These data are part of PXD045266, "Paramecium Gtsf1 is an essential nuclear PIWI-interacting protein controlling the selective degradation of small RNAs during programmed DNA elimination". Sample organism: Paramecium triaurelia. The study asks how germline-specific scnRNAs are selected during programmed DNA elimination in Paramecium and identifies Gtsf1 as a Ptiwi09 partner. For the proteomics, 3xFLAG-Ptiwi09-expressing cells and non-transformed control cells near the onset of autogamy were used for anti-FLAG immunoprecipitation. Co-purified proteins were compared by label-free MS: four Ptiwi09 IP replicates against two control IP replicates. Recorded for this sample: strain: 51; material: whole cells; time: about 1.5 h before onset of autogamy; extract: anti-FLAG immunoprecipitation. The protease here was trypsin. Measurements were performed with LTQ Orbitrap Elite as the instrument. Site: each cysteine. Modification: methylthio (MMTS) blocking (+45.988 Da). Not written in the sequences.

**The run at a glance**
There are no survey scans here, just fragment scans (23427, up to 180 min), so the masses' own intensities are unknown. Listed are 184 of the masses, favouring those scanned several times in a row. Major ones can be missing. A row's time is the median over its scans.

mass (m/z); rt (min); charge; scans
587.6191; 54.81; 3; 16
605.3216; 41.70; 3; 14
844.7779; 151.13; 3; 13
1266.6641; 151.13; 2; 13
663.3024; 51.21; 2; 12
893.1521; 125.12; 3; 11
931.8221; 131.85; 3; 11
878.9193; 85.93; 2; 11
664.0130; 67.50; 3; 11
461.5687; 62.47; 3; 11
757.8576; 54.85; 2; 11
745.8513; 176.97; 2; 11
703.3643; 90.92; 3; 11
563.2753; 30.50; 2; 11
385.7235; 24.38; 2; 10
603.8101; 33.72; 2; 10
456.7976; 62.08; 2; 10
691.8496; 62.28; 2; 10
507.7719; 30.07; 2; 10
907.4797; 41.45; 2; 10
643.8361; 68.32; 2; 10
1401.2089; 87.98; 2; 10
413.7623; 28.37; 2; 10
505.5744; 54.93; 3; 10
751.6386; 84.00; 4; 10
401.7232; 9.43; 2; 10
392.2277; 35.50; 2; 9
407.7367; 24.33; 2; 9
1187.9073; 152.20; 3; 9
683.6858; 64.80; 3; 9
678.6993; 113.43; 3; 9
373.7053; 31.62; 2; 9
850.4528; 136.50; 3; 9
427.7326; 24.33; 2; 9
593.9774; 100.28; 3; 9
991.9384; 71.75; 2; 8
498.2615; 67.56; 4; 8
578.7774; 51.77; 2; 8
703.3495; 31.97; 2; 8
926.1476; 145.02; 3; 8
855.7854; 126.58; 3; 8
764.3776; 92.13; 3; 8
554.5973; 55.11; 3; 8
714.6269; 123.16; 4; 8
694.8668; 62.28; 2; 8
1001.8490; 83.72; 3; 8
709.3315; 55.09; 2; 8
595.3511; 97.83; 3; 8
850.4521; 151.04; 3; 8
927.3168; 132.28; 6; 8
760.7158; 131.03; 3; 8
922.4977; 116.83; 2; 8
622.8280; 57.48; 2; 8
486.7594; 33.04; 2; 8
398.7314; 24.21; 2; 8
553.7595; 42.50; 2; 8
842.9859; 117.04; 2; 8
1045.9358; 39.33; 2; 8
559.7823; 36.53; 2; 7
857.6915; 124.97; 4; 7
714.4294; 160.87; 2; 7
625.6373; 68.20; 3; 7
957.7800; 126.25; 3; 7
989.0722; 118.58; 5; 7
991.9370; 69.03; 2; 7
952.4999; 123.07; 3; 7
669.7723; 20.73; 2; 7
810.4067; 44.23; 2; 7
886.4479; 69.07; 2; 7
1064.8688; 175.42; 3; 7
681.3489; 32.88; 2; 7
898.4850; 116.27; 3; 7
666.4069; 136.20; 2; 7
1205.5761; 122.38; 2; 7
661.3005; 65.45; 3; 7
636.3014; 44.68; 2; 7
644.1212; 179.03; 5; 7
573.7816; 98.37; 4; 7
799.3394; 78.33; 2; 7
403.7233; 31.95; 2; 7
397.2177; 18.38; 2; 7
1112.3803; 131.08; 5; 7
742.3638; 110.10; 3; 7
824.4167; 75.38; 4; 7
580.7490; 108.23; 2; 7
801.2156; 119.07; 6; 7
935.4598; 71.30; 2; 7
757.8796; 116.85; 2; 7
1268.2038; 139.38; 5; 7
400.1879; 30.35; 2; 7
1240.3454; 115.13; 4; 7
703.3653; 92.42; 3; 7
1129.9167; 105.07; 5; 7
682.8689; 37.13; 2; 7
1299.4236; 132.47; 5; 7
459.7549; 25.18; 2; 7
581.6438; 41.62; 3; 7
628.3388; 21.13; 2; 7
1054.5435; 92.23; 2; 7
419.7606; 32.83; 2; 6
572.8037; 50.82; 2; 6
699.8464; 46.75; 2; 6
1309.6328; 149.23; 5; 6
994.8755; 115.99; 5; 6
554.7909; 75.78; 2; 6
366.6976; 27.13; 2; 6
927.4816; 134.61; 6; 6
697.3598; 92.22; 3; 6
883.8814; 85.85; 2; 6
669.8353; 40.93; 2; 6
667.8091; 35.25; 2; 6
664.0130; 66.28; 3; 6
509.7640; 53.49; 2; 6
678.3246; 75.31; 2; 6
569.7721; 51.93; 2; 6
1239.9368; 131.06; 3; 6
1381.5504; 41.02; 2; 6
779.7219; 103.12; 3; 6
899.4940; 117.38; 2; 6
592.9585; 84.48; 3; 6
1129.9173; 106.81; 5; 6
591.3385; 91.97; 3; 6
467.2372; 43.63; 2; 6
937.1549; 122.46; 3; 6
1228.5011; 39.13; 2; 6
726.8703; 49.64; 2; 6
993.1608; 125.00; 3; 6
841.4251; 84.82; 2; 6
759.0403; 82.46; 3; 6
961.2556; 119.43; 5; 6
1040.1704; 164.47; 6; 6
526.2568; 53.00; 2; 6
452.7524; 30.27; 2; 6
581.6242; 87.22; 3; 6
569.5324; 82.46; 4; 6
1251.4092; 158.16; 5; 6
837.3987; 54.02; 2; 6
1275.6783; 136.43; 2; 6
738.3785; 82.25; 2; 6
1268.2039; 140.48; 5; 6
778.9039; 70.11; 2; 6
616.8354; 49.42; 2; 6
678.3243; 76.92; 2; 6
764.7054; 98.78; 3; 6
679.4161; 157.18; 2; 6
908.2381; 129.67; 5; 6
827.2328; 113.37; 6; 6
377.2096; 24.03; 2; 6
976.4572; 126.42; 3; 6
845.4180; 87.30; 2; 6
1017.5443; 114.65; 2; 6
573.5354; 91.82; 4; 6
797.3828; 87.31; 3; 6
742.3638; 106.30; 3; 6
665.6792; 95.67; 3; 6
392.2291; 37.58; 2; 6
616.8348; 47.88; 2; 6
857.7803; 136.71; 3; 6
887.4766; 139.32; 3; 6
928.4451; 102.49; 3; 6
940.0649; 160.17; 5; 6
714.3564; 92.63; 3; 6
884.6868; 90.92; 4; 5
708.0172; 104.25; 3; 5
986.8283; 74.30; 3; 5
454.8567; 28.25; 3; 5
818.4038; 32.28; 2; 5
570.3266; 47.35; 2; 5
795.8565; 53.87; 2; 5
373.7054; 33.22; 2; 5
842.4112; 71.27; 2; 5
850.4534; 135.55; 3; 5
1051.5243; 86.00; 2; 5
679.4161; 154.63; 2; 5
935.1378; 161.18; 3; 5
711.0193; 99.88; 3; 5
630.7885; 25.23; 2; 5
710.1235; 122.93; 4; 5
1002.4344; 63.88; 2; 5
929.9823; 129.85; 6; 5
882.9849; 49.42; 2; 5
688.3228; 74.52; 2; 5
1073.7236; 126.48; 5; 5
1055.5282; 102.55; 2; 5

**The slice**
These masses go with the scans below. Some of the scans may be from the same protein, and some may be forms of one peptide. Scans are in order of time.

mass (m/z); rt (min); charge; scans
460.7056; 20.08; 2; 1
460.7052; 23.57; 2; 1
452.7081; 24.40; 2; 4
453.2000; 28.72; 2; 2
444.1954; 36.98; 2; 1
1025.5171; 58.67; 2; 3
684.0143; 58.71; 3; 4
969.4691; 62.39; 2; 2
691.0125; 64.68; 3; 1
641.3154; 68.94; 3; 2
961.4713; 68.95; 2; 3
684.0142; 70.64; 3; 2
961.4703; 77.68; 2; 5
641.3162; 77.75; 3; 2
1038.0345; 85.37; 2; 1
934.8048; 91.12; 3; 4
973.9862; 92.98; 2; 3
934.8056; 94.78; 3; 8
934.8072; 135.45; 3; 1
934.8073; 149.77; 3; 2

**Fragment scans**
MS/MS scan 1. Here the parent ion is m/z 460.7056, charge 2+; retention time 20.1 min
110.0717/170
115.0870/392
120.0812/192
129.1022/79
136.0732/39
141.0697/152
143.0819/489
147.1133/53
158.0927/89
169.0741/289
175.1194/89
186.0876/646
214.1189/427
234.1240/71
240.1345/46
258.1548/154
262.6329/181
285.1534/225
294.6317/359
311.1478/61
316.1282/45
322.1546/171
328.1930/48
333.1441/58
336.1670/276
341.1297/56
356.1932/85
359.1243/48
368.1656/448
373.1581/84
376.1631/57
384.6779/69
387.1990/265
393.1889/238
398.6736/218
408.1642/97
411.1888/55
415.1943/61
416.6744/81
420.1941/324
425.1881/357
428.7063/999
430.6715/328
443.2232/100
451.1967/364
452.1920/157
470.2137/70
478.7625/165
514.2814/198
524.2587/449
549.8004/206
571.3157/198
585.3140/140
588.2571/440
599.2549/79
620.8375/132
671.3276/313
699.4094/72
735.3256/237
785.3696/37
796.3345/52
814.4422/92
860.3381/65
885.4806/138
Marked peaks: 175.1194 (y1 +R) | 322.1546 (y2 +M[+15.9949]) | 451.1967 (y3 +E) | 588.2571 (y4 +H) | 294.6317 (y4²⁺) | 735.3256 (y5 +F) | 368.1656 (y5²⁺) | 425.1881 (y6²⁺ +N) | 186.0876 (b2 +AN) | 470.2137 (b4 +FH) | 599.2549 (b5 +E) | 258.1548 (y2-CH4SO) | 387.1990 (y3-CH4SO) | 524.2587 (y4-CH4SO) | 262.6329 (y4-CH4SO²⁺) | 671.3276 (y5-CH4SO) | 336.1670 (y5-CH4SO²⁺) | 785.3696 (y6-CH4SO) | 393.1889 (y6-CH4SO²⁺) | 416.6744 (y6-NH3²⁺) | 316.1282 (b3-NH3) | 158.0927 (a2) | 428.7063 (precursor-CH4SO²⁺) | 452.1920 (precursor-NH3²⁺) | 110.0717 (immonium H) | 120.0812 (immonium F)
Potential peptides: {"ANFHEM[+15.9949]R": "high"}
From: Uncharacterized protein (POCTA_138.1.T0710179, A0A8S1VPL6, Paramecium octaurelia)

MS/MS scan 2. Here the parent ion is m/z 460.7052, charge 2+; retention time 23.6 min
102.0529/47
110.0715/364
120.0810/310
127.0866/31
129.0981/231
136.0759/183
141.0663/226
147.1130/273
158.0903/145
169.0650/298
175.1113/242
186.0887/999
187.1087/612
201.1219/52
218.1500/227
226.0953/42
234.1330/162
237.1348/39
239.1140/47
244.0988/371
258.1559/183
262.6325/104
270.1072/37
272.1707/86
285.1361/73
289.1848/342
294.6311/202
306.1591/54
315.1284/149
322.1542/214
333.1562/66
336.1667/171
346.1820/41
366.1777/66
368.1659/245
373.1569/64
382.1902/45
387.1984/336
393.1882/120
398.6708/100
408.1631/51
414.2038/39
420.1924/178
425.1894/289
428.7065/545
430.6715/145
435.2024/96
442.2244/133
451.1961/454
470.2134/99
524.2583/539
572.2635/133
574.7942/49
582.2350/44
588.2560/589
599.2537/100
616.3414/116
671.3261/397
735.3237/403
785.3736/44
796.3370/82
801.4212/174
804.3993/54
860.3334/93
The same precursor as scan 1, but 3 min later. Shared peaks include scan 1's b5, y2, y3, y4, y4²⁺, y5, y5²⁺ and y6²⁺.
Marked peaks: 322.1542 (y2 +M[+15.9949]R) | 451.1961 (y3 +E) | 588.2560 (y4 +H) | 294.6311 (y4²⁺) | 735.3237 (y5 +F) | 368.1659 (y5²⁺) | 425.1894 (y6²⁺ +N) | 186.0887 (b2 +AN) | 333.1562 (b3 +F) | 470.2134 (b4 +H) | 599.2537 (b5 +E) | 258.1559 (y2-CH4SO) | 387.1984 (y3-CH4SO) | 524.2583 (y4-CH4SO) | 262.6325 (y4-CH4SO²⁺) | 671.3261 (y5-CH4SO) | 336.1667 (y5-CH4SO²⁺) | 785.3736 (y6-CH4SO) | 393.1882 (y6-CH4SO²⁺) | 582.2350 (b5-NH3) | 158.0903 (a2) | 428.7065 (precursor-CH4SO²⁺) | 110.0715 (immonium H) | 120.0810 (immonium F)
Potential peptides: {"ANFHEM[+15.9949]R": "high"}
From: Uncharacterized protein (POCTA_138.1.T0710179, A0A8S1VPL6, Paramecium octaurelia)

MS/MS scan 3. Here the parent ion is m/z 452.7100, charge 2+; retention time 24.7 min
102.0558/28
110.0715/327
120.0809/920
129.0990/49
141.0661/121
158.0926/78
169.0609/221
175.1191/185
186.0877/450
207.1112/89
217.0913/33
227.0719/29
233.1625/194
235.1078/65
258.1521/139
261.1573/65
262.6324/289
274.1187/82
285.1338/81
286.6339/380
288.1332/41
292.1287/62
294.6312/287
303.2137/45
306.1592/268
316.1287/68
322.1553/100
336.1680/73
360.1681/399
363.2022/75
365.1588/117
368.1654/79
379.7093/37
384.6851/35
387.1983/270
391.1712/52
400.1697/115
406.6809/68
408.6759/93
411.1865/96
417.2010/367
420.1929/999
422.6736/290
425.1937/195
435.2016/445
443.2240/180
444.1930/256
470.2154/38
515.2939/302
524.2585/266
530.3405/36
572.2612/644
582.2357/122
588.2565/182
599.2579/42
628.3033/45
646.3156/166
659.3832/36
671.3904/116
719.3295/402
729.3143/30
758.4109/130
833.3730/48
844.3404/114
Compared with scan 2, the neutral mass is about 15.99 Da lighter. Shared peaks include that scan's b2, b4 and b5. Shifted by that mass, divided by the ion's charge: that scan's y2 to 306.1592, y3 to 435.2016, y4 to 572.2612, y4²⁺ to 286.6339, y5 to 719.3295.
Marked peaks: 175.1191 (y1 +R) | 306.1592 (y2 +M) | 435.2016 (y3 +E) | 572.2612 (y4 +H) | 286.6339 (y4²⁺) | 719.3295 (y5 +F) | 360.1681 (y5²⁺) | 833.3730 (y6 +N) | 186.0877 (b2 +AN) | 470.2154 (b4 +FH) | 599.2579 (b5 +E) | 408.6759 (y6-NH3²⁺) | 169.0609 (b2-NH3) | 316.1287 (b3-NH3) | 582.2357 (b5-NH3) | 158.0926 (a2) | 444.1930 (precursor-NH3²⁺) | 285.1338 (FH internal) | 102.0558 (immonium E) | 110.0715 (immonium H) | 120.0809 (immonium F)
Potential peptides: {"ANFHEMR": "high"}
From: Uncharacterized protein (POCTA_138.1.T0710179, A0A8S1VPL6, Paramecium octaurelia)

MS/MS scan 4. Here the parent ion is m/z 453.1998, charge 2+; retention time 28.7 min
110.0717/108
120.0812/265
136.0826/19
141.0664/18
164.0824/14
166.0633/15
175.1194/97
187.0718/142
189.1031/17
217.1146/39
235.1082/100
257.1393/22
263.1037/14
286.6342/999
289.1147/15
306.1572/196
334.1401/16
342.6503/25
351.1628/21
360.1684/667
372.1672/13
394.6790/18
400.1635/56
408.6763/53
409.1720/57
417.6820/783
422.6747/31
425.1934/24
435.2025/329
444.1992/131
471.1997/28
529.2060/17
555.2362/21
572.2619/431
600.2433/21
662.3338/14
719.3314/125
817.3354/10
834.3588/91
Against scan 3, this peptide measures about 0.98 Da heavier. Shared peaks include scan 3's y1, y2, y3, y4, y4²⁺, y5 and y5²⁺. Shifted by that mass: scan 3's b2 to 187.0718, b4 to 471.1997, b5 to 600.2433, y6 to 834.3588.
Marked peaks: 175.1194 (y1 +R) | 306.1572 (y2 +M) | 435.2025 (y3 +E) | 572.2619 (y4 +H) | 286.6342 (y4²⁺) | 719.3314 (y5 +F) | 360.1684 (y5²⁺) | 834.3588 (y6 +N[+0.9840]) | 417.6820 (y6²⁺) | 187.0718 (b2 +AN[+0.9840]) | 334.1401 (b3 +F) | 471.1997 (b4 +H) | 600.2433 (b5 +E) | 555.2362 (y4-NH3) | 351.1628 (y5-H2O²⁺) | 817.3354 (y6-NH3) | 408.6763 (y6-H2O²⁺) | 409.1720 (y6-NH3²⁺) | 444.1992 (precursor-H2O²⁺) | 235.1082 (N[+0.9840]F-CO internal) | 263.1037 (N[+0.9840]F internal) | 400.1635 (N[+0.9840]FH internal) | 529.2060 (N[+0.9840]FHE internal) | 110.0717 (immonium H) | 120.0812 (immonium F)
Potential peptides: {"AN[+0.9840]FHEMR": "high"}
From: Uncharacterized protein (POCTA_138.1.T0710179, A0A8S1VPL6, Paramecium octaurelia)

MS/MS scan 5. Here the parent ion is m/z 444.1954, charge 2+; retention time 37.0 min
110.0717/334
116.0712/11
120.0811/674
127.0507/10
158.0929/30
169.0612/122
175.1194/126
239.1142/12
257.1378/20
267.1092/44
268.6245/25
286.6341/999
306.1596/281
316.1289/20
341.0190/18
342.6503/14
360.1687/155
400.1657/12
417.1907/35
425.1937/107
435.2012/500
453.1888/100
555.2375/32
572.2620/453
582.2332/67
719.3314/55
Relative to scan 3, the neutral mass is about 17.03 Da lighter. The peaks in common include that scan's y1, y2, y3, y4, y4²⁺, y5 and y5²⁺. Shifted by that mass: scan 3's b2 to 169.0612, b4 to 453.1888, b5 to 582.2332.
Marked peaks: 175.1194 (y1 +R) | 306.1596 (y2 +M) | 435.2012 (y3 +E) | 572.2620 (y4 +H) | 286.6341 (y4²⁺) | 719.3314 (y5 +F) | 360.1687 (y5²⁺) | 169.0612 (b2 +AN[-17.0265]) | 316.1289 (b3 +F) | 453.1888 (b4 +H) | 582.2332 (b5 +E) | 158.0929 (y1-NH3) | 417.1907 (y3-H2O) | 555.2375 (y4-NH3) | 400.1657 (y6-NH3²⁺) | 425.1937 (a4) | 239.1142 (HE-CO internal) | 267.1092 (HE internal) | 110.0717 (immonium H) | 120.0811 (immonium F)
Potential peptides: {"AN[-17.0265]FHEMR": "medium"}
From: Uncharacterized protein (POCTA_138.1.T0710179, A0A8S1VPL6, Paramecium octaurelia), if the peptide is right

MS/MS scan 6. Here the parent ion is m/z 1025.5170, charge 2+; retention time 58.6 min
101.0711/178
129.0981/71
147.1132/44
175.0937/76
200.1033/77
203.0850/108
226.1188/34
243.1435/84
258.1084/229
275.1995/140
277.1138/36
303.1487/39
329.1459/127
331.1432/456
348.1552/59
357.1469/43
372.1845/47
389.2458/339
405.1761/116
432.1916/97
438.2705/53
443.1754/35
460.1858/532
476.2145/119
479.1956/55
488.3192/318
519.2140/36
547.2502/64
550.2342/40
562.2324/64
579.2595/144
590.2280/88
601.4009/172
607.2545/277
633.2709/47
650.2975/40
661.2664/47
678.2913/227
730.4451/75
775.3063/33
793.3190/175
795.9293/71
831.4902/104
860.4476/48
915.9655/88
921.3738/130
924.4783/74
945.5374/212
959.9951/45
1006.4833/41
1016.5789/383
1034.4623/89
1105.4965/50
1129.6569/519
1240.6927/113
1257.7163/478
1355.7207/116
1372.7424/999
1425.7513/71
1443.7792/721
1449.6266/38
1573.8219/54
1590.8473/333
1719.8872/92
Marked peaks: 147.1132 (y1 +K) | 488.3192 (y4 +VNK) | 601.4009 (y5 +I) | 730.4451 (y6 +E) | 831.4902 (y7 +T) | 945.5374 (y8 +N) | 1016.5789 (y9 +A) | 1129.6569 (y10 +L) | 1257.7163 (y11 +Q) | 1372.7424 (y12 +N[+0.9840]) | 1443.7792 (y13 +A) | 1590.8473 (y14 +F) | 795.9293 (y14²⁺) | 1719.8872 (y15 +E) | 860.4476 (y15²⁺) | 924.4783 (y16²⁺ +Q) | 959.9951 (y17²⁺ +A) | 203.0850 (b2 +MA) | 331.1432 (b3 +Q) | 460.1858 (b4 +E) | 607.2545 (b5 +F) | 678.2913 (b6 +A) | 793.3190 (b7 +N[+0.9840]) | 921.3738 (b8 +Q) | 1034.4623 (b9 +L) | 1105.4965 (b10 +A) | 1449.6266 (b13 +NTE) | 1240.6927 (y11-NH3) | 1355.7207 (y12-NH3) | 1573.8219 (y14-NH3) | 915.9655 (y16-NH3²⁺) | 590.2280 (b5-NH3) | 661.2664 (b6-NH3) | 775.3063 (b7-H2O) | 303.1487 (a3) | 432.1916 (a4) | 579.2595 (a5) | 650.2975 (a6) | 200.1033 (AQ internal) | 243.1435 (NK internal) | 258.1084 (QE internal) | 329.1459 (AQE internal) | 348.1552 (EFA internal) | 405.1761 (QEF internal) | 476.2145 (AQEF internal) | 101.0711 (immonium Q)
Potential peptides: {"MAQEFAN[+0.9840]QLANTEIVNKK": "high"}
From: a variant or close relative of Uncharacterized protein (POCTA_138.1.T0710179, A0A8S1VPL6, Paramecium octaurelia)

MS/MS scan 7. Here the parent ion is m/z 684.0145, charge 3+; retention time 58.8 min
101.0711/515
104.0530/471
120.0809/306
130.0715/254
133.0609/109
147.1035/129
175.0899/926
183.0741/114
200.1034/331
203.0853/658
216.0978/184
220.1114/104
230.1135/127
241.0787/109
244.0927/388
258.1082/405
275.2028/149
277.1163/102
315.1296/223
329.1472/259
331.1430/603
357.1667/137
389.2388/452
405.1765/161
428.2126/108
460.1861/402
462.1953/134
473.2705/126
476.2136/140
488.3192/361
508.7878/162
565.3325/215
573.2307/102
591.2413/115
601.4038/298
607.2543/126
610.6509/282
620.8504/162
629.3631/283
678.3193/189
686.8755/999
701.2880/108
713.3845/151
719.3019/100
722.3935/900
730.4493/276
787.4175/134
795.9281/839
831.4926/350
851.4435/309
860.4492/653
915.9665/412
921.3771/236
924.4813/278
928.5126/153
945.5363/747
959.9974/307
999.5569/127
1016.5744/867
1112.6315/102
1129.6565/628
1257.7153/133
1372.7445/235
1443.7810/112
Same neutral mass as scan 6, in a different charge state and at about the same time. Shared peaks include scan 6's y10, y11, y12, y13, y14²⁺, y15²⁺, y16²⁺ and y17²⁺.
Marked peaks: 488.3192 (y4) | 601.4038 (y5 +I) | 730.4493 (y6 +E) | 831.4926 (y7 +T) | 945.5363 (y8 +N) | 473.2705 (y8²⁺) | 1016.5744 (y9 +A) | 508.7878 (y9²⁺) | 1129.6565 (y10 +L) | 565.3325 (y10²⁺) | 1257.7153 (y11 +Q) | 629.3631 (y11²⁺) | 1372.7445 (y12 +N[+0.9840]) | 686.8755 (y12²⁺) | 1443.7810 (y13 +A) | 722.3935 (y13²⁺) | 795.9281 (y14²⁺ +F) | 860.4492 (y15²⁺ +E) | 924.4813 (y16²⁺ +Q) | 959.9974 (y17²⁺ +A) | 203.0853 (b2 +MA) | 331.1430 (b3 +Q) | 460.1861 (b4 +E) | 607.2543 (b5 +F) | 921.3771 (b8 +AN[+0.9840]Q) | 928.5126 (y8-NH3) | 1112.6315 (y10-NH3) | 620.8504 (y11-NH3²⁺) | 713.3845 (y13-H2O²⁺) | 787.4175 (y14-NH3²⁺) | 851.4435 (y15-H2O²⁺) | 915.9665 (y16-NH3²⁺) | 175.0899 (a2) | 200.1034 (AQ internal) | 216.0978 (NT internal) | 230.1135 (QE-CO internal) | 244.0927 (N[+0.9840]Q internal) | 258.1082 (QE internal) | 277.1163 (EF internal) | 315.1296 (AN[+0.9840]Q internal) | 329.1472 (AQE internal) | 405.1765 (QEF internal) | 428.2126 (AN[+0.9840]QL internal) | 462.1953 (FAN[+0.9840]Q internal) | 476.2136 (AQEF internal) | 101.0711 (immonium Q) | 104.0530 (immonium M) | 120.0809 (immonium F)
Potential peptides: {"MAQEFAN[+0.9840]QLANTEIVNKK": "high"}
From: a variant or close relative of Uncharacterized protein (POCTA_138.1.T0710179, A0A8S1VPL6, Paramecium octaurelia)

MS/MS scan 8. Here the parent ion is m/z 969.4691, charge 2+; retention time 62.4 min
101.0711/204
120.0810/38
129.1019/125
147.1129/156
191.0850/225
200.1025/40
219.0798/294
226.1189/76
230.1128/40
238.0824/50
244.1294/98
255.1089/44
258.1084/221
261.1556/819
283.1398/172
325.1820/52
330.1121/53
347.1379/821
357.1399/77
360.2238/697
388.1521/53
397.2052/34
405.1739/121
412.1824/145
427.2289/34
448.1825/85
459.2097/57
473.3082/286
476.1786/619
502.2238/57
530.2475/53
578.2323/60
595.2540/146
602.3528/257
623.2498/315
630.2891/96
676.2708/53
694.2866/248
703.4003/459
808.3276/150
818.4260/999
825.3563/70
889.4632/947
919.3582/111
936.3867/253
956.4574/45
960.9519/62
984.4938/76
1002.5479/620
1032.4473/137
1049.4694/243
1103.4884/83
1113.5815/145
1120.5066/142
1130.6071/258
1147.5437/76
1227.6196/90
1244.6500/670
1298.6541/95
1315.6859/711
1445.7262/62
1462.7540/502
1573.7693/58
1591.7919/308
Marked peaks: 147.1129 (y1 +K) | 261.1556 (y2 +N) | 360.2238 (y3 +V) | 473.3082 (y4 +I) | 602.3528 (y5 +E) | 703.4003 (y6 +T) | 818.4260 (y7 +N[+0.9840]) | 889.4632 (y8 +A) | 1002.5479 (y9 +L) | 1130.6071 (y10 +Q) | 1244.6500 (y11 +N) | 1315.6859 (y12 +A) | 1462.7540 (y13 +F) | 1591.7919 (y14 +E) | 219.0798 (b2 +M[+15.9949]A) | 347.1379 (b3 +Q) | 476.1786 (b4 +E) | 623.2498 (b5 +F) | 694.2866 (b6 +A) | 808.3276 (b7 +N) | 936.3867 (b8 +Q) | 1049.4694 (b9 +L) | 1120.5066 (b10 +A) | 129.1019 (y1-H2O) | 244.1294 (y2-NH3) | 1113.5815 (y10-NH3) | 1227.6196 (y11-NH3) | 1298.6541 (y12-NH3) | 1445.7262 (y13-NH3) | 283.1398 (b3-CH4SO) | 330.1121 (b3-NH3) | 412.1824 (b4-CH4SO) | 630.2891 (b6-CH4SO) | 676.2708 (b6-H2O) | 919.3582 (b8-NH3) | 1032.4473 (b9-NH3) | 1103.4884 (b10-NH3) | 191.0850 (a2) | 448.1825 (a4) | 595.2540 (a5) | 960.9519 (precursor-NH3²⁺) | 200.1025 (AQ internal) | 230.1128 (QE-CO internal) | 258.1084 (QE internal) | 405.1739 (QEF internal) | 427.2289 (ANQL internal) | 459.2097 (N[+0.9840]TEI internal) | 101.0711 (immonium Q) | 120.0810 (immonium F)
Potential peptides: {"M[+15.9949]AQEFANQLAN[+0.9840]TEIVNK": "high"}
From: a variant or close relative of Uncharacterized protein (POCTA_138.1.T0710179, A0A8S1VPL6, Paramecium octaurelia)

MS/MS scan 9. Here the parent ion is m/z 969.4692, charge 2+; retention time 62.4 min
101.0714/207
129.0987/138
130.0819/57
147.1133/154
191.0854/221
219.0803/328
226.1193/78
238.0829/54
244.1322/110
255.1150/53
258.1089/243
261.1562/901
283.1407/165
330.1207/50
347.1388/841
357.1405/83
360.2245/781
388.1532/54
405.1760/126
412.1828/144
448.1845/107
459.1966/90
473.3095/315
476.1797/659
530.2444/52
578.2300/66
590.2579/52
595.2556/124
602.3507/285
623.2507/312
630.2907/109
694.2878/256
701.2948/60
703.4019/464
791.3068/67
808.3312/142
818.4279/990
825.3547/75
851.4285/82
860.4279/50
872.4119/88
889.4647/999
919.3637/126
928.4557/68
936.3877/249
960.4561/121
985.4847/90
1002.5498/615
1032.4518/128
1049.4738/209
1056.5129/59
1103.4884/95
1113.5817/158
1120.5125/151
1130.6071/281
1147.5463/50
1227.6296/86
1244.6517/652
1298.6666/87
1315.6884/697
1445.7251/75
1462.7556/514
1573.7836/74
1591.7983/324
The same precursor as scan 8 and at about the same time. The peaks in common include scan 8's y7, y8, y9, y10, y11, y12, y13 and y14.
Marked peaks: 147.1133 (y1 +K) | 261.1562 (y2 +N) | 360.2245 (y3 +V) | 473.3095 (y4 +I) | 602.3507 (y5 +E) | 703.4019 (y6 +T) | 818.4279 (y7 +N[+0.9840]) | 889.4647 (y8 +A) | 1002.5498 (y9 +L) | 1130.6071 (y10 +Q) | 1244.6517 (y11 +N) | 1315.6884 (y12 +A) | 1462.7556 (y13 +F) | 1591.7983 (y14 +E) | 860.4279 (y15²⁺ +Q) | 219.0803 (b2 +M[+15.9949]A) | 347.1388 (b3 +Q) | 476.1797 (b4 +E) | 623.2507 (b5 +F) | 694.2878 (b6 +A) | 808.3312 (b7 +N) | 936.3877 (b8 +Q) | 1049.4738 (b9 +L) | 1120.5125 (b10 +A) | 244.1322 (y2-NH3) | 1113.5817 (y10-NH3) | 1227.6296 (y11-NH3) | 1298.6666 (y12-NH3) | 1445.7251 (y13-NH3) | 1573.7836 (y14-H2O) | 851.4285 (y15-H2O²⁺) | 283.1407 (b3-CH4SO) | 412.1828 (b4-CH4SO) | 630.2907 (b6-CH4SO) | 791.3068 (b7-NH3) | 919.3637 (b8-NH3) | 1032.4518 (b9-NH3) | 1056.5129 (b10-CH4SO) | 1103.4884 (b10-NH3) | 191.0854 (a2) | 448.1845 (a4) | 595.2556 (a5) | 960.4561 (precursor-H2O²⁺) | 258.1089 (QE internal) | 405.1760 (QEF internal) | 101.0714 (immonium Q)
Potential peptides: {"M[+15.9949]AQEFANQLAN[+0.9840]TEIVNK": "high"}
From: a variant or close relative of Uncharacterized protein (POCTA_138.1.T0710179, A0A8S1VPL6, Paramecium octaurelia)

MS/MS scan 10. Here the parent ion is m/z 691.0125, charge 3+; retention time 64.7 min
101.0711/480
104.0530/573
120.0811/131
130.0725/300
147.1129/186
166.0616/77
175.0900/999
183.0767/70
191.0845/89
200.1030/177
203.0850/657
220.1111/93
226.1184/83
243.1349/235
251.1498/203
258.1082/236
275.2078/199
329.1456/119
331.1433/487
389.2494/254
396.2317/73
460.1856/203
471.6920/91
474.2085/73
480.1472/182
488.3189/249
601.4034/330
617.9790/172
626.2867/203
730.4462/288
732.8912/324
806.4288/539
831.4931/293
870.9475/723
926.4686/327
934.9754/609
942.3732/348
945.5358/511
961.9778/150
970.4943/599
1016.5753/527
Marked peaks: none
Potential peptides: unidentified

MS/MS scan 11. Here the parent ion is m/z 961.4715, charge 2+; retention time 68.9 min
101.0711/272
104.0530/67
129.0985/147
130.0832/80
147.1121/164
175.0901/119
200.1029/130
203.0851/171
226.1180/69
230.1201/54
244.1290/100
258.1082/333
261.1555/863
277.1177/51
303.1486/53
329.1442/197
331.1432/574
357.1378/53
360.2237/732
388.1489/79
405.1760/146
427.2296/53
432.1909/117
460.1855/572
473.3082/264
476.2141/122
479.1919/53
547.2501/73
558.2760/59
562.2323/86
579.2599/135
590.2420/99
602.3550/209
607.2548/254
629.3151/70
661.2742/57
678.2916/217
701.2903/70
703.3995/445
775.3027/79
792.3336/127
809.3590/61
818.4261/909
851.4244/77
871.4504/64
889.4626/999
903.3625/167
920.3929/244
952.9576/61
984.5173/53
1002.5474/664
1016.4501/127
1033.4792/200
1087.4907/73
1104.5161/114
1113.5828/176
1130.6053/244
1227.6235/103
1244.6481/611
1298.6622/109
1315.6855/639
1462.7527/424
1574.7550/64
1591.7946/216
Against scan 8, this peptide measures about 16.00 Da lighter. The peaks in common include scan 8's y7, y8, y9, y10, y11, y12, y13 and y14. Moved by the same mass: scan 8's b2 to 203.0851, b3 to 331.1432, b4 to 460.1855, b5 to 607.2548, b6 to 678.2916.
Marked peaks: 147.1121 (y1 +K) | 261.1555 (y2 +N) | 360.2237 (y3 +V) | 473.3082 (y4 +I) | 602.3550 (y5 +E) | 703.3995 (y6 +T) | 818.4261 (y7 +N[+0.9840]) | 889.4626 (y8 +A) | 1002.5474 (y9 +L) | 1130.6053 (y10 +Q) | 1244.6481 (y11 +N) | 1315.6855 (y12 +A) | 1462.7527 (y13 +F) | 1591.7946 (y14 +E) | 203.0851 (b2 +MA) | 331.1432 (b3 +Q) | 460.1855 (b4 +E) | 607.2548 (b5 +F) | 678.2916 (b6 +A) | 792.3336 (b7 +N) | 920.3929 (b8 +Q) | 1033.4792 (b9 +L) | 1104.5161 (b10 +A) | 244.1290 (y2-NH3) | 871.4504 (y8-H2O) | 1113.5828 (y10-NH3) | 1227.6235 (y11-NH3) | 1298.6622 (y12-NH3) | 851.4244 (y15-H2O²⁺) | 775.3027 (b7-NH3) | 903.3625 (b8-NH3) | 1016.4501 (b9-NH3) | 1087.4907 (b10-NH3) | 175.0901 (a2) | 303.1486 (a3) | 432.1909 (a4) | 579.2599 (a5) | 952.9576 (precursor-NH3²⁺) | 200.1029 (AQ internal) | 258.1082 (QE internal) | 277.1177 (EF internal) | 329.1442 (AQE internal) | 405.1760 (QEF internal) | 427.2296 (ANQL internal) | 476.2141 (AQEF internal) | 101.0711 (immonium Q) | 104.0530 (immonium M)
Potential peptides: {"MAQEFANQLAN[+0.9840]TEIVNK": "high"}
From: a variant or close relative of Uncharacterized protein (POCTA_138.1.T0710179, A0A8S1VPL6, Paramecium octaurelia)

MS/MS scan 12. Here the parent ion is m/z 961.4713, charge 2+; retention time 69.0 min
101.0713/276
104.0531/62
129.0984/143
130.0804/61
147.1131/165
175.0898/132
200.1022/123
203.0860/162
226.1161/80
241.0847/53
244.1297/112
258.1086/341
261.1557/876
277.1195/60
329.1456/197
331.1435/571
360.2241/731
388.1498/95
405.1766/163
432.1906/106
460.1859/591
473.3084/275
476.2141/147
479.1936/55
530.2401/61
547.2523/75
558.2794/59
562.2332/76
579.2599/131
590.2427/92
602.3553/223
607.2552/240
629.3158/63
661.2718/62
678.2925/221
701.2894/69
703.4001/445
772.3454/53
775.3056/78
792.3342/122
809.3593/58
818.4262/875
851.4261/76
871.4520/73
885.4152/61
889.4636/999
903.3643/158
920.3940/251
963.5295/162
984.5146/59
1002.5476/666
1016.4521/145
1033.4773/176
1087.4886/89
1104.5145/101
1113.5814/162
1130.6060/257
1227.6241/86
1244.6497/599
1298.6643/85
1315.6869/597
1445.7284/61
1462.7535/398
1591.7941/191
The same precursor as scan 11 and at about the same time. Recurring here: scan 11's y7, y8, y9, y10, y11, y12, y13 and y14.
Marked peaks: 147.1131 (y1 +K) | 261.1557 (y2 +N) | 360.2241 (y3 +V) | 473.3084 (y4 +I) | 602.3553 (y5 +E) | 703.4001 (y6 +T) | 818.4262 (y7 +N[+0.9840]) | 889.4636 (y8 +A) | 1002.5476 (y9 +L) | 1130.6060 (y10 +Q) | 1244.6497 (y11 +N) | 1315.6869 (y12 +A) | 1462.7535 (y13 +F) | 1591.7941 (y14 +E) | 203.0860 (b2 +MA) | 331.1435 (b3 +Q) | 460.1859 (b4 +E) | 607.2552 (b5 +F) | 678.2925 (b6 +A) | 792.3342 (b7 +N) | 920.3940 (b8 +Q) | 1033.4773 (b9 +L) | 1104.5145 (b10 +A) | 244.1297 (y2-NH3) | 871.4520 (y8-H2O) | 1113.5814 (y10-NH3) | 1227.6241 (y11-NH3) | 1298.6643 (y12-NH3) | 1445.7284 (y13-NH3) | 851.4261 (y15-H2O²⁺) | 661.2718 (b6-NH3) | 775.3056 (b7-NH3) | 903.3643 (b8-NH3) | 1016.4521 (b9-NH3) | 1087.4886 (b10-NH3) | 175.0898 (a2) | 432.1906 (a4) | 579.2599 (a5) | 200.1022 (AQ internal) | 258.1086 (QE internal) | 277.1195 (EF internal) | 329.1456 (AQE internal) | 405.1766 (QEF internal) | 476.2141 (AQEF internal) | 101.0713 (immonium Q) | 104.0531 (immonium M)
Potential peptides: {"MAQEFANQLAN[+0.9840]TEIVNK": "high"}
From: a variant or close relative of Uncharacterized protein (POCTA_138.1.T0710179, A0A8S1VPL6, Paramecium octaurelia)

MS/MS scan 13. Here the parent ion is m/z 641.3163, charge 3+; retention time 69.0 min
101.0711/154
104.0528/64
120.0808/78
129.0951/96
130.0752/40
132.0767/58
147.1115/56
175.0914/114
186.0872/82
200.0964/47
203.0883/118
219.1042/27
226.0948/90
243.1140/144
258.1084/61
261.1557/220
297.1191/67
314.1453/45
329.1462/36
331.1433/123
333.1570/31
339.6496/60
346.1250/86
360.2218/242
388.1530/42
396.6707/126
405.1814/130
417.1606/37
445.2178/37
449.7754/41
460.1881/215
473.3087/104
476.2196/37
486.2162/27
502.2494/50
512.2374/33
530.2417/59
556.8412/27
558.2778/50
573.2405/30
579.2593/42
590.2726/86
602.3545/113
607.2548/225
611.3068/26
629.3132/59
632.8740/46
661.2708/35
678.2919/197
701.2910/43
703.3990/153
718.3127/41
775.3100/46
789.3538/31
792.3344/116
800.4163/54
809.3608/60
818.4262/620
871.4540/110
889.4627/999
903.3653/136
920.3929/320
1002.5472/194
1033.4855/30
Same neutral mass as scan 12, at another charge and at about the same time. The peaks in common include scan 12's y2, y3, y4, y5, y6, y7, y8 and y9.
Marked peaks: 147.1115 (y1 +K) | 261.1557 (y2 +N) | 360.2218 (y3 +V) | 473.3087 (y4 +I) | 602.3545 (y5 +E) | 703.3990 (y6 +T) | 818.4262 (y7 +N[+0.9840]) | 889.4627 (y8 +A) | 1002.5472 (y9 +L) | 331.1433 (b3 +MAQ) | 460.1881 (b4 +E) | 607.2548 (b5 +F) | 678.2919 (b6 +A) | 792.3344 (b7 +N) | 920.3929 (b8 +Q) | 1033.4855 (b9 +L) | 800.4163 (y7-H2O) | 871.4540 (y8-H2O) | 661.2708 (b6-NH3) | 775.3100 (b7-NH3) | 903.3653 (b8-NH3) | 175.0914 (a2) | 579.2593 (a5) | 186.0872 (AN internal) | 258.1084 (QE internal) | 314.1453 (ANQ internal) | 329.1462 (AQE internal) | 333.1570 (FAN internal) | 346.1250 (N[+0.9840]TE internal) | 417.1606 (AN[+0.9840]TE internal) | 101.0711 (immonium Q) | 104.0528 (immonium M) | 120.0808 (immonium F)
Potential peptides: {"MAQEFANQLAN[+0.9840]TEIVNK": "high"}
From: a variant or close relative of Uncharacterized protein (POCTA_138.1.T0710179, A0A8S1VPL6, Paramecium octaurelia)

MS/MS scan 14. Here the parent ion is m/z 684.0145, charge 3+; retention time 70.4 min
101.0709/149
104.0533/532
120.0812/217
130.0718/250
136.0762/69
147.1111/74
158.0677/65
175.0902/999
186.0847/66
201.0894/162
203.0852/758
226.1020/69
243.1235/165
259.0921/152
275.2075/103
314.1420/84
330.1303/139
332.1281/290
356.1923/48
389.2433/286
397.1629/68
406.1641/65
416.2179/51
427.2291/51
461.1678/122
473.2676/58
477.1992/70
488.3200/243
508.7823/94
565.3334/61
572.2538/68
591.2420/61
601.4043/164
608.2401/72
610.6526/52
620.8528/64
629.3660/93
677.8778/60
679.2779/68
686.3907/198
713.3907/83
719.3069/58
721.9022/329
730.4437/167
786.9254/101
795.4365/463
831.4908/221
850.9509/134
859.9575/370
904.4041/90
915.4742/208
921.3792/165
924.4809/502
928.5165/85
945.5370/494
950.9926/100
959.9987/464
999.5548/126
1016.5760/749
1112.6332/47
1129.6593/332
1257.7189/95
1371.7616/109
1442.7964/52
Same precursor as scan 7, but 12 min later. A modification may sit on another residue here, which would move the fragments between the two sites. Recurring here: scan 7's y8²⁺, y9, y10, y10²⁺, y11, y11²⁺, y16²⁺ and y17²⁺.
Marked peaks: 147.1111 (y1 +K) | 275.2075 (y2 +K) | 488.3200 (y4 +VN) | 601.4043 (y5 +I) | 730.4437 (y6 +E) | 831.4908 (y7 +T) | 945.5370 (y8 +N) | 473.2676 (y8²⁺) | 1016.5760 (y9 +A) | 1129.6593 (y10 +L) | 565.3334 (y10²⁺) | 1257.7189 (y11 +Q) | 629.3660 (y11²⁺) | 1371.7616 (y12 +N) | 686.3907 (y12²⁺) | 1442.7964 (y13 +A) | 721.9022 (y13²⁺) | 795.4365 (y14²⁺ +F) | 859.9575 (y15²⁺ +E) | 924.4809 (y16²⁺ +Q[+0.9840]) | 959.9987 (y17²⁺ +A) | 203.0852 (b2 +MA) | 332.1281 (b3 +Q[+0.9840]) | 461.1678 (b4 +E) | 608.2401 (b5 +F) | 679.2779 (b6 +A) | 921.3792 (b8 +NQ) | 928.5165 (y8-NH3) | 999.5548 (y9-NH3) | 1112.6332 (y10-NH3) | 620.8528 (y11-NH3²⁺) | 677.8778 (y12-NH3²⁺) | 713.3907 (y13-NH3²⁺) | 786.9254 (y14-NH3²⁺) | 850.9509 (y15-H2O²⁺) | 915.4742 (y16-H2O²⁺) | 950.9926 (y17-H2O²⁺) | 175.0902 (a2) | 201.0894 (AQ[+0.9840] internal) | 259.0921 (Q[+0.9840]E internal) | 330.1303 (AQ[+0.9840]E internal) | 356.1923 (NQL internal) | 406.1641 (Q[+0.9840]EF internal) | 427.2291 (ANQL internal) | 477.1992 (AQ[+0.9840]EF internal) | 101.0709 (immonium Q) | 104.0533 (immonium M) | 120.0812 (immonium F)
Potential peptides: {"MAQ[+0.9840]EFANQLANTEIVNKK": "high"}
From: a variant or close relative of Uncharacterized protein (POCTA_138.1.T0710179, A0A8S1VPL6, Paramecium octaurelia)

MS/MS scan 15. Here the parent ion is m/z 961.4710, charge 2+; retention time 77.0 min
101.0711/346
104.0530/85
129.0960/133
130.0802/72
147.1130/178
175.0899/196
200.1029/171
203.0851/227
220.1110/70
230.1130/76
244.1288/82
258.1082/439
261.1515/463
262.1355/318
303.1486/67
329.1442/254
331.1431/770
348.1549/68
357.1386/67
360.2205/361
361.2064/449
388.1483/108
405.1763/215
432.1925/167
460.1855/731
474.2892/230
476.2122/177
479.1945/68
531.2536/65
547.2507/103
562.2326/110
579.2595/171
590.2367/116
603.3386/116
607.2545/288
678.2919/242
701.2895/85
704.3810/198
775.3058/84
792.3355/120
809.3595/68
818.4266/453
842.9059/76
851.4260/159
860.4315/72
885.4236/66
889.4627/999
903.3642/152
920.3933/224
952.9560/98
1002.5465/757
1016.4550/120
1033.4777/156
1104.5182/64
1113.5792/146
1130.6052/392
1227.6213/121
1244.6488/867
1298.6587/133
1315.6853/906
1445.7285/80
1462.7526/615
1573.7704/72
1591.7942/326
Same neutral mass as scan 13, at another charge, but 8 min later. A modification may sit on another residue here, which would move the fragments between the two sites. Shared peaks include scan 13's b6, b7, b8, b9, y1, y7, y8 and y9.
Marked peaks: 147.1130 (y1 +K) | 361.2064 (y3 +VN[+0.9840]) | 474.2892 (y4 +I) | 603.3386 (y5 +E) | 704.3810 (y6 +T) | 818.4266 (y7 +N) | 889.4627 (y8 +A) | 1002.5465 (y9 +L) | 1130.6052 (y10 +Q) | 1244.6488 (y11 +N) | 1315.6853 (y12 +A) | 1462.7526 (y13 +F) | 1591.7942 (y14 +E) | 860.4315 (y15²⁺ +Q) | 203.0851 (b2 +MA) | 331.1431 (b3 +Q) | 460.1855 (b4 +E) | 607.2545 (b5 +F) | 678.2919 (b6 +A) | 792.3355 (b7 +N) | 920.3933 (b8 +Q) | 1033.4777 (b9 +L) | 1104.5182 (b10 +A) | 244.1288 (y2-H2O) | 1113.5792 (y10-NH3) | 1227.6213 (y11-NH3) | 1298.6587 (y12-NH3) | 1445.7285 (y13-NH3) | 851.4260 (y15-H2O²⁺) | 775.3058 (b7-NH3) | 903.3642 (b8-NH3) | 1016.4550 (b9-NH3) | 175.0899 (a2) | 303.1486 (a3) | 432.1925 (a4) | 579.2595 (a5) | 952.9560 (precursor-NH3²⁺) | 200.1029 (AQ internal) | 230.1130 (QE-CO internal) | 258.1082 (QE internal) | 329.1442 (AQE internal) | 348.1549 (EFA internal) | 405.1763 (QEF internal) | 476.2122 (AQEF internal) | 101.0711 (immonium Q) | 104.0530 (immonium M)
Potential peptides: {"MAQEFANQLANTEIVN[+0.9840]K": "fairly high"}
From: a variant or close relative of Uncharacterized protein (POCTA_138.1.T0710179, A0A8S1VPL6, Paramecium octaurelia)

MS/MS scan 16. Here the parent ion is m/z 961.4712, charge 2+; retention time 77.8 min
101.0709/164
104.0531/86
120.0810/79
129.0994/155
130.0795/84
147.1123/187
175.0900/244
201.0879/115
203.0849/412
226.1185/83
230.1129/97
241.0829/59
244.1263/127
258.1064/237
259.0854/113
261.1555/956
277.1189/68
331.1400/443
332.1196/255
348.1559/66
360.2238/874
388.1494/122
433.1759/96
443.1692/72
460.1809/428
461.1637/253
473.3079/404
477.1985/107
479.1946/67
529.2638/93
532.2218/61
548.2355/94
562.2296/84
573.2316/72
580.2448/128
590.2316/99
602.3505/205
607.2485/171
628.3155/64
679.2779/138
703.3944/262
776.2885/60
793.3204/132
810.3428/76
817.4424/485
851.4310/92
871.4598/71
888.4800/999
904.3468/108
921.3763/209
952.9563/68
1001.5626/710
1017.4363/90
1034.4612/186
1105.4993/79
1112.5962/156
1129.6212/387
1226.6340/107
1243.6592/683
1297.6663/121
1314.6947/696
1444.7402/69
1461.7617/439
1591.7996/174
Marked peaks: none
Potential peptides: unidentified

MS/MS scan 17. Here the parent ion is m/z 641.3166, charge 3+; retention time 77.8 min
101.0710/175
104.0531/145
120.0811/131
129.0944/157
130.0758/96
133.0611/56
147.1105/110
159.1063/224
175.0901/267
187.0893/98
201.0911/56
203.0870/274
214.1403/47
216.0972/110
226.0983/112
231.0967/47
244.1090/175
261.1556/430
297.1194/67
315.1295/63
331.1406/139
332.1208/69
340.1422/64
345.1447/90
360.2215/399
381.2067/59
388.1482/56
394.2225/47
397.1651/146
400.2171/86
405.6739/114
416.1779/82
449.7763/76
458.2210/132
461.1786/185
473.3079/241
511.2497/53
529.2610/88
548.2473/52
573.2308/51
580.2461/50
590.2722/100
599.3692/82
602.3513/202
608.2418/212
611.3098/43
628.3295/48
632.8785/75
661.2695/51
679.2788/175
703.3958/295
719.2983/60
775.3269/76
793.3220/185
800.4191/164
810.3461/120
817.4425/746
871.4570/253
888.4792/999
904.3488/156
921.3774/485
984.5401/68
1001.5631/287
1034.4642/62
Same neutral mass as scan 12, in a different charge state, but 9 min later. A modification may sit on another residue here, which would move the fragments between the two sites. Shared peaks include that scan's b2, y1, y2, y3, y4, y5 and y6.
Marked peaks: 147.1105 (y1 +K) | 261.1556 (y2 +N) | 360.2215 (y3 +V) | 473.3079 (y4 +I) | 602.3513 (y5 +E) | 703.3958 (y6 +T) | 817.4425 (y7 +N) | 888.4792 (y8 +A) | 1001.5631 (y9 +L) | 203.0870 (b2 +MA) | 461.1786 (b4 +Q[+0.9840]E) | 608.2418 (b5 +F) | 679.2788 (b6 +A) | 793.3220 (b7 +N) | 921.3774 (b8 +Q) | 1034.4642 (b9 +L) | 800.4191 (y7-NH3) | 400.2171 (y7-H2O²⁺) | 871.4570 (y8-NH3) | 984.5401 (y9-NH3) | 661.2695 (b6-H2O) | 904.3488 (b8-NH3) | 175.0901 (a2) | 580.2461 (a5) | 216.0972 (NT internal) | 231.0967 (TE internal) | 416.1779 (ANTE internal) | 101.0710 (immonium Q) | 104.0531 (immonium M) | 120.0811 (immonium F)
Potential peptides: {"MAQ[+0.9840]EFANQLANTEIVNK": "fairly high"}
From: a variant or close relative of Uncharacterized protein (POCTA_138.1.T0710179, A0A8S1VPL6, Paramecium octaurelia)

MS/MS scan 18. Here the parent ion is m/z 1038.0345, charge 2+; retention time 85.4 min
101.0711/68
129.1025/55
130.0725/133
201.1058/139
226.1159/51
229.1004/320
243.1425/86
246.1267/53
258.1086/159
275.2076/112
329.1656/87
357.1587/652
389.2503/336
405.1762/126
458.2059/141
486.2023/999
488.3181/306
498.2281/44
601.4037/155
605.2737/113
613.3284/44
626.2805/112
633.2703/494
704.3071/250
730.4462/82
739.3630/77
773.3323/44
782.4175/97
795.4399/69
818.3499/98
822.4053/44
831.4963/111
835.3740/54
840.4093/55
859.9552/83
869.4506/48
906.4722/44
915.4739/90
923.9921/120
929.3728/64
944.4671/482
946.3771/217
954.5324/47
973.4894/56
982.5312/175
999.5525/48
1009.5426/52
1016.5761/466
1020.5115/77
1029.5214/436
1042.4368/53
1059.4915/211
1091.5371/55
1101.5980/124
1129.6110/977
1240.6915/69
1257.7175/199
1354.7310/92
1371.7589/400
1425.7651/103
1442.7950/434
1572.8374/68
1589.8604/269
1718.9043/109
Compared with scan 7, the neutral mass is about 25.03 Da heavier. Shared peaks include scan 7's y4, y5, y6, y7, y9 and y11.
Marked peaks: 275.2076 (y2 +KK) | 389.2503 (y3 +N) | 488.3181 (y4 +V) | 601.4037 (y5 +I) | 730.4462 (y6 +E) | 831.4963 (y7 +T) | 1016.5761 (y9 +AN) | 1257.7175 (y11 +QL) | 1371.7589 (y12 +N) | 1442.7950 (y13 +A) | 1589.8604 (y14 +F) | 795.4399 (y14²⁺) | 1718.9043 (y15 +E) | 859.9552 (y15²⁺) | 923.9921 (y16²⁺ +Q) | 229.1004 (b2 +[+26.0157]-MA) | 357.1587 (b3 +Q) | 486.2023 (b4 +E) | 633.2703 (b5 +F) | 704.3071 (b6 +A) | 818.3499 (b7 +N) | 1059.4915 (b9 +QL) | 129.1025 (y1-H2O) | 999.5525 (y9-NH3) | 1240.6915 (y11-NH3) | 1354.7310 (y12-NH3) | 1425.7651 (y13-NH3) | 1572.8374 (y14-NH3) | 915.4739 (y16-NH3²⁺) | 201.1058 (a2) | 329.1656 (a3) | 458.2059 (a4) | 605.2737 (a5) | 1029.5214 (precursor-NH3²⁺) | 258.1086 (QE internal) | 405.1762 (QEF internal) | 101.0711 (immonium Q)
Potential peptides: {"[+26.0157]-MAQEFANQLANTEIVNKK": "fairly high"}
From: a variant or close relative of Uncharacterized protein (POCTA_138.1.T0710179, A0A8S1VPL6, Paramecium octaurelia)

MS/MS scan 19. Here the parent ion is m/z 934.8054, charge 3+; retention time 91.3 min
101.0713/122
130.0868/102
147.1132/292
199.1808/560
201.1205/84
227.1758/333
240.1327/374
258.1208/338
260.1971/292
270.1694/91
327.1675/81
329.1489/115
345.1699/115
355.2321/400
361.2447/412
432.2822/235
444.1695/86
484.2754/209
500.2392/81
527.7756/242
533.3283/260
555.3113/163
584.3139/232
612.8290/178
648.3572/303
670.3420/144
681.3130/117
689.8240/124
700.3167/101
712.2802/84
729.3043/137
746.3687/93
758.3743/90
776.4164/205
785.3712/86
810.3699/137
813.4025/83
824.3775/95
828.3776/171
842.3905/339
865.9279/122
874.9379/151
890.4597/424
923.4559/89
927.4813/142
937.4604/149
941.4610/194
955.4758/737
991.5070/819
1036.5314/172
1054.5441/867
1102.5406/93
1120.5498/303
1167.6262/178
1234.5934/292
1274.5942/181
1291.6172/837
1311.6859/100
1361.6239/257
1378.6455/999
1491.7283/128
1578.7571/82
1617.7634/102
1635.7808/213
Marked peaks: 147.1132 (y1 +K) | 260.1971 (y2 +L) | 361.2447 (y3 +T) | 432.2822 (y4 +A) | 533.3283 (y5 +T) | 648.3572 (y6 +D) | 776.4164 (y7 +Q) | 890.4597 (y8 +N) | 991.5070 (y9 +T) | 1120.5498 (y10 +E) | 1234.5934 (y11 +N) | 1291.6172 (y12 +G) | 1378.6455 (y13 +S) | 689.8240 (y13²⁺) | 1491.7283 (y14 +L) | 746.3687 (y14²⁺) | 1578.7571 (y15 +S) | 1635.7808 (y16 +G) | 874.9379 (y17²⁺ +L) | 227.1758 (b2 +LI) | 355.2321 (b3 +Q) | 484.2754 (b4 +E) | 555.3113 (b5 +A) | 670.3420 (b6 +D) | 785.3712 (b7 +S[+27.9949]) | 842.3905 (b8 +G) | 955.4758 (b9 +L) | 1054.5441 (b10 +V) | 1167.6262 (b11 +L) | 1311.6859 (b13 +GS) | 130.0868 (y1-NH3) | 1102.5406 (y10-H2O) | 1274.5942 (y12-NH3) | 1361.6239 (y13-NH3) | 681.3130 (y13-NH3²⁺) | 1617.7634 (y16-H2O) | 865.9279 (y17-H2O²⁺) | 824.3775 (b8-H2O) | 937.4604 (b9-H2O) | 1036.5314 (b10-H2O) | 199.1808 (a2) | 927.4813 (a9) | 329.1489 (QEA internal) | 444.1695 (QEAD internal) | 101.0713 (immonium Q)
Potential peptides: {"LIQEADS[+27.9949]GLVLGSLSGNETNQDTATLK": "fairly high"}
From: a variant or close relative of Uncharacterized protein (POCTA_138.1.T0710179, A0A8S1VPL6, Paramecium octaurelia)

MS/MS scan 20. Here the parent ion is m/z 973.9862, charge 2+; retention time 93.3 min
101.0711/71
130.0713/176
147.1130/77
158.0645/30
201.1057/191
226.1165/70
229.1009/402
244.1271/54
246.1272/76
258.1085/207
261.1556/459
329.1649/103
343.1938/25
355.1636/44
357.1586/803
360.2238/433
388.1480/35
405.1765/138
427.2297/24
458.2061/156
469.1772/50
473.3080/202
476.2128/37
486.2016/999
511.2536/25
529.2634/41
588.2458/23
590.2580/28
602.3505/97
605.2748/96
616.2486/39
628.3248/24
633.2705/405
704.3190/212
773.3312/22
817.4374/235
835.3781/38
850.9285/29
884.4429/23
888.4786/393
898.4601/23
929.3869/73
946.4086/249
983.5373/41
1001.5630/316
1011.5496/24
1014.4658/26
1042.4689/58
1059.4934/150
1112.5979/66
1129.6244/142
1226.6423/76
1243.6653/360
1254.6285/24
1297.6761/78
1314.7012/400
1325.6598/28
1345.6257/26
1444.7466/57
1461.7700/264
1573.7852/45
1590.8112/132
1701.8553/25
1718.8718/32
Relative to scan 18, this peptide measures about 128.10 Da lighter. The peaks in common include that scan's b2, b3, b4, b5 and b9. Shifted by that mass: scan 18's y2 to 147.1130 (y1 here), y3 to 261.1556 (y2 here), y4 to 360.2238 (y3 here), y5 to 473.3080 (y4 here), y6 to 602.3505 (y5 here).
Marked peaks: 147.1130 (y1 +K) | 261.1556 (y2 +N) | 360.2238 (y3 +V) | 473.3080 (y4 +I) | 602.3505 (y5 +E) | 817.4374 (y7 +NT) | 888.4786 (y8 +A) | 1001.5630 (y9 +L) | 1129.6244 (y10 +Q) | 1243.6653 (y11 +N) | 1314.7012 (y12 +A) | 1461.7700 (y13 +F) | 1590.8112 (y14 +E) | 1718.8718 (y15 +Q) | 158.0645 (b1 +[+26.0157]-M) | 229.1009 (b2 +A) | 357.1586 (b3 +Q) | 486.2016 (b4 +E) | 633.2705 (b5 +F) | 946.4086 (b8 +ANQ) | 1059.4934 (b9 +L) | 1345.6257 (b12 +ANT) | 244.1271 (y2-NH3) | 343.1938 (y3-NH3) | 1112.5979 (y10-NH3) | 1226.6423 (y11-NH3) | 1297.6761 (y12-NH3) | 1444.7466 (y13-NH3) | 1573.7852 (y14-NH3) | 1701.8553 (y15-NH3) | 850.9285 (y15-H2O²⁺) | 469.1772 (b4-NH3) | 616.2486 (b5-NH3) | 929.3869 (b8-NH3) | 1042.4689 (b9-NH3) | 201.1057 (a2) | 329.1649 (a3) | 458.2061 (a4) | 605.2748 (a5) | 258.1085 (QE internal) | 405.1765 (QEF internal) | 427.2297 (ANQL internal) | 476.2128 (AQEF internal) | 101.0711 (immonium Q)
Potential peptides: {"[+26.0157]-MAQEFANQLANTEIVNK": "fairly high"}
From: a variant or close relative of Uncharacterized protein (POCTA_138.1.T0710179, A0A8S1VPL6, Paramecium octaurelia)

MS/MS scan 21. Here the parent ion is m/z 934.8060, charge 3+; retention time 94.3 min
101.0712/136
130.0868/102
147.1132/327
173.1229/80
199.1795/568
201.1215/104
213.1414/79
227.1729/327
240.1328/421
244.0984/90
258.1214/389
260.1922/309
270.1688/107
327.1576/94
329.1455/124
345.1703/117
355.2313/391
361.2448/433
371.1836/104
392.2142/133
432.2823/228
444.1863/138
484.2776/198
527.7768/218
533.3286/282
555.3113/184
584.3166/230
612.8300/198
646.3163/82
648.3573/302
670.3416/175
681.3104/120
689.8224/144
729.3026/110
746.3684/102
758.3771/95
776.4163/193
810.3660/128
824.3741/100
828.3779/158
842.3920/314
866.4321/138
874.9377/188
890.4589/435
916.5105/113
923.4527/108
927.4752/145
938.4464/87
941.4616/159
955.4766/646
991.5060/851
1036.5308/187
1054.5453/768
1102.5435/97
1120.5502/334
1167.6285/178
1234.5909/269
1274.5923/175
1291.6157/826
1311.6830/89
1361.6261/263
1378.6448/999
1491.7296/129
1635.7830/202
Same precursor as scan 19, but 3 min later. Shared peaks include that scan's y11, y12, y13, y13²⁺, y14, y14²⁺, y16 and y17²⁺.
Marked peaks: 147.1132 (y1 +K) | 361.2448 (y3 +TL) | 432.2823 (y4 +A) | 533.3286 (y5 +T) | 648.3573 (y6 +D) | 776.4163 (y7 +Q) | 890.4589 (y8 +N) | 991.5060 (y9 +T) | 1120.5502 (y10 +E) | 1234.5909 (y11 +N) | 1291.6157 (y12 +G) | 646.3163 (y12²⁺) | 1378.6448 (y13 +S) | 689.8224 (y13²⁺) | 1491.7296 (y14 +L) | 746.3684 (y14²⁺) | 1635.7830 (y16 +GS) | 874.9377 (y17²⁺ +L) | 227.1729 (b2 +LI) | 355.2313 (b3 +Q) | 484.2776 (b4 +E) | 555.3113 (b5 +A) | 670.3416 (b6 +D) | 842.3920 (b8 +S[+27.9949]G) | 955.4766 (b9 +L) | 1054.5453 (b10 +V) | 1167.6285 (b11 +L) | 1311.6830 (b13 +GS) | 130.0868 (y1-NH3) | 1102.5435 (y10-H2O) | 1274.5923 (y12-NH3) | 1361.6261 (y13-NH3) | 681.3104 (y13-NH3²⁺) | 866.4321 (y17-NH3²⁺) | 824.3741 (b8-H2O) | 938.4464 (b9-NH3) | 1036.5308 (b10-H2O) | 199.1795 (a2) | 927.4752 (a9) | 201.1215 (SL internal) | 329.1455 (QEA internal) | 101.0712 (immonium Q)
Potential peptides: {"LIQEADS[+27.9949]GLVLGSLSGNETNQDTATLK": "fairly high"}
From: a variant or close relative of Uncharacterized protein (POCTA_138.1.T0710179, A0A8S1VPL6, Paramecium octaurelia)

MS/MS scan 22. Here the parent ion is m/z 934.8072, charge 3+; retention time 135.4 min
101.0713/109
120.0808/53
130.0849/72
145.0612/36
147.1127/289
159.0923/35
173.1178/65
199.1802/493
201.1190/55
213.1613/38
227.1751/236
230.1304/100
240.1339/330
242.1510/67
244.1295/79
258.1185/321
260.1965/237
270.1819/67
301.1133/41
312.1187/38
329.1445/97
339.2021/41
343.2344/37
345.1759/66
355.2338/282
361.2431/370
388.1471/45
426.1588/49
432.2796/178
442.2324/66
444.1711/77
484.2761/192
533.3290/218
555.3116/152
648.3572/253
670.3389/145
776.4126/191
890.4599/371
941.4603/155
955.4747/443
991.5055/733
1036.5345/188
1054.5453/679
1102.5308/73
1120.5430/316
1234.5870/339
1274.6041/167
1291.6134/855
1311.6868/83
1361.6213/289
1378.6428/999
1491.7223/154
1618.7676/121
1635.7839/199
Marked peaks: none
Potential peptides: unidentified

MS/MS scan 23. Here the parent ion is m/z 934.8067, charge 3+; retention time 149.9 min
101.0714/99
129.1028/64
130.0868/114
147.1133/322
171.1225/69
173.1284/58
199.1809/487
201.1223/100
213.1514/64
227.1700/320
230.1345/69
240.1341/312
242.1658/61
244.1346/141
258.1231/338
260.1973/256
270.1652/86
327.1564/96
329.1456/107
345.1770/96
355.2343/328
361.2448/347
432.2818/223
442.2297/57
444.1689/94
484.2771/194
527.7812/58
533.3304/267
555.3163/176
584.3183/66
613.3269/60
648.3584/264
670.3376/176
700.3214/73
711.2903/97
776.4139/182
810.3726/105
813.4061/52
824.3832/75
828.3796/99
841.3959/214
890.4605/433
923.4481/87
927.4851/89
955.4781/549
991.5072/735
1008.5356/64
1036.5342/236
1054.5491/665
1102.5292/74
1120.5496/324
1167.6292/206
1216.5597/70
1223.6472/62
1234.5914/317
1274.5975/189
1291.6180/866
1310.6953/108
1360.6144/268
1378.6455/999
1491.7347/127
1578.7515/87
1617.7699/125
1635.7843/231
Marked peaks: none
Potential peptides: unassigned

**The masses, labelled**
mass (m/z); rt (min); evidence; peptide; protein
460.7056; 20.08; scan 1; ANFHEM[+15.9949]R; Uncharacterized protein (A0A8S1VPL6)
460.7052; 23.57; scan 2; ANFHEM[+15.9949]R; Uncharacterized protein (A0A8S1VPL6)
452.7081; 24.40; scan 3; ANFHEMR; Uncharacterized protein (A0A8S1VPL6)
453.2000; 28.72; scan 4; AN[+0.9840]FHEMR; Uncharacterized protein (A0A8S1VPL6)
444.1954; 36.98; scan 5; AN[-17.0265]FHEMR (uncertain); Uncharacterized protein (A0A8S1VPL6), if the peptide is right
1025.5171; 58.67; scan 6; MAQEFAN[+0.9840]QLANTEIVNKK; a variant or close relative of Uncharacterized protein (A0A8S1VPL6)
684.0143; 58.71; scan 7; MAQEFAN[+0.9840]QLANTEIVNKK; a variant or close relative of Uncharacterized protein (A0A8S1VPL6)
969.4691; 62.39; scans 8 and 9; M[+15.9949]AQEFANQLAN[+0.9840]TEIVNK; a variant or close relative of Uncharacterized protein (A0A8S1VPL6)
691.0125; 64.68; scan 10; unassigned; -
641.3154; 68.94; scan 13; MAQEFANQLAN[+0.9840]TEIVNK; a variant or close relative of Uncharacterized protein (A0A8S1VPL6)
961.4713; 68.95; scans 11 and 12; MAQEFANQLAN[+0.9840]TEIVNK; a variant or close relative of Uncharacterized protein (A0A8S1VPL6)
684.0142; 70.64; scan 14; MAQ[+0.9840]EFANQLANTEIVNKK; a variant or close relative of Uncharacterized protein (A0A8S1VPL6)
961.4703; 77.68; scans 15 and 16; MAQEFANQLANTEIVN[+0.9840]K; a variant or close relative of Uncharacterized protein (A0A8S1VPL6)
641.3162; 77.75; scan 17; MAQ[+0.9840]EFANQLANTEIVNK; a variant or close relative of Uncharacterized protein (A0A8S1VPL6)
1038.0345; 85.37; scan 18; [+26.0157]-MAQEFANQLANTEIVNKK; a variant or close relative of Uncharacterized protein (A0A8S1VPL6)
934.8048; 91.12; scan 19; LIQEADS[+27.9949]GLVLGSLSGNETNQDTATLK; a variant or close relative of Uncharacterized protein (A0A8S1VPL6)
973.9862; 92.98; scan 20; [+26.0157]-MAQEFANQLANTEIVNK; a variant or close relative of Uncharacterized protein (A0A8S1VPL6)
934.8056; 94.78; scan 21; LIQEADS[+27.9949]GLVLGSLSGNETNQDTATLK; a variant or close relative of Uncharacterized protein (A0A8S1VPL6)
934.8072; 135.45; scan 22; unassigned; -
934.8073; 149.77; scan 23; unassigned; -

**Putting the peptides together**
- Scans 1, 2, 3, 4, 6, 7, 8, 9, 11, 12, 13, 14, 15, 17, 18, 19, 20 and 21: 4 peptides of Uncharacterized protein (POCTA_138.1.T0710179, A0A8S1VPL6, Paramecium octaurelia) or of its close relatives. Scan 5 may belong here too.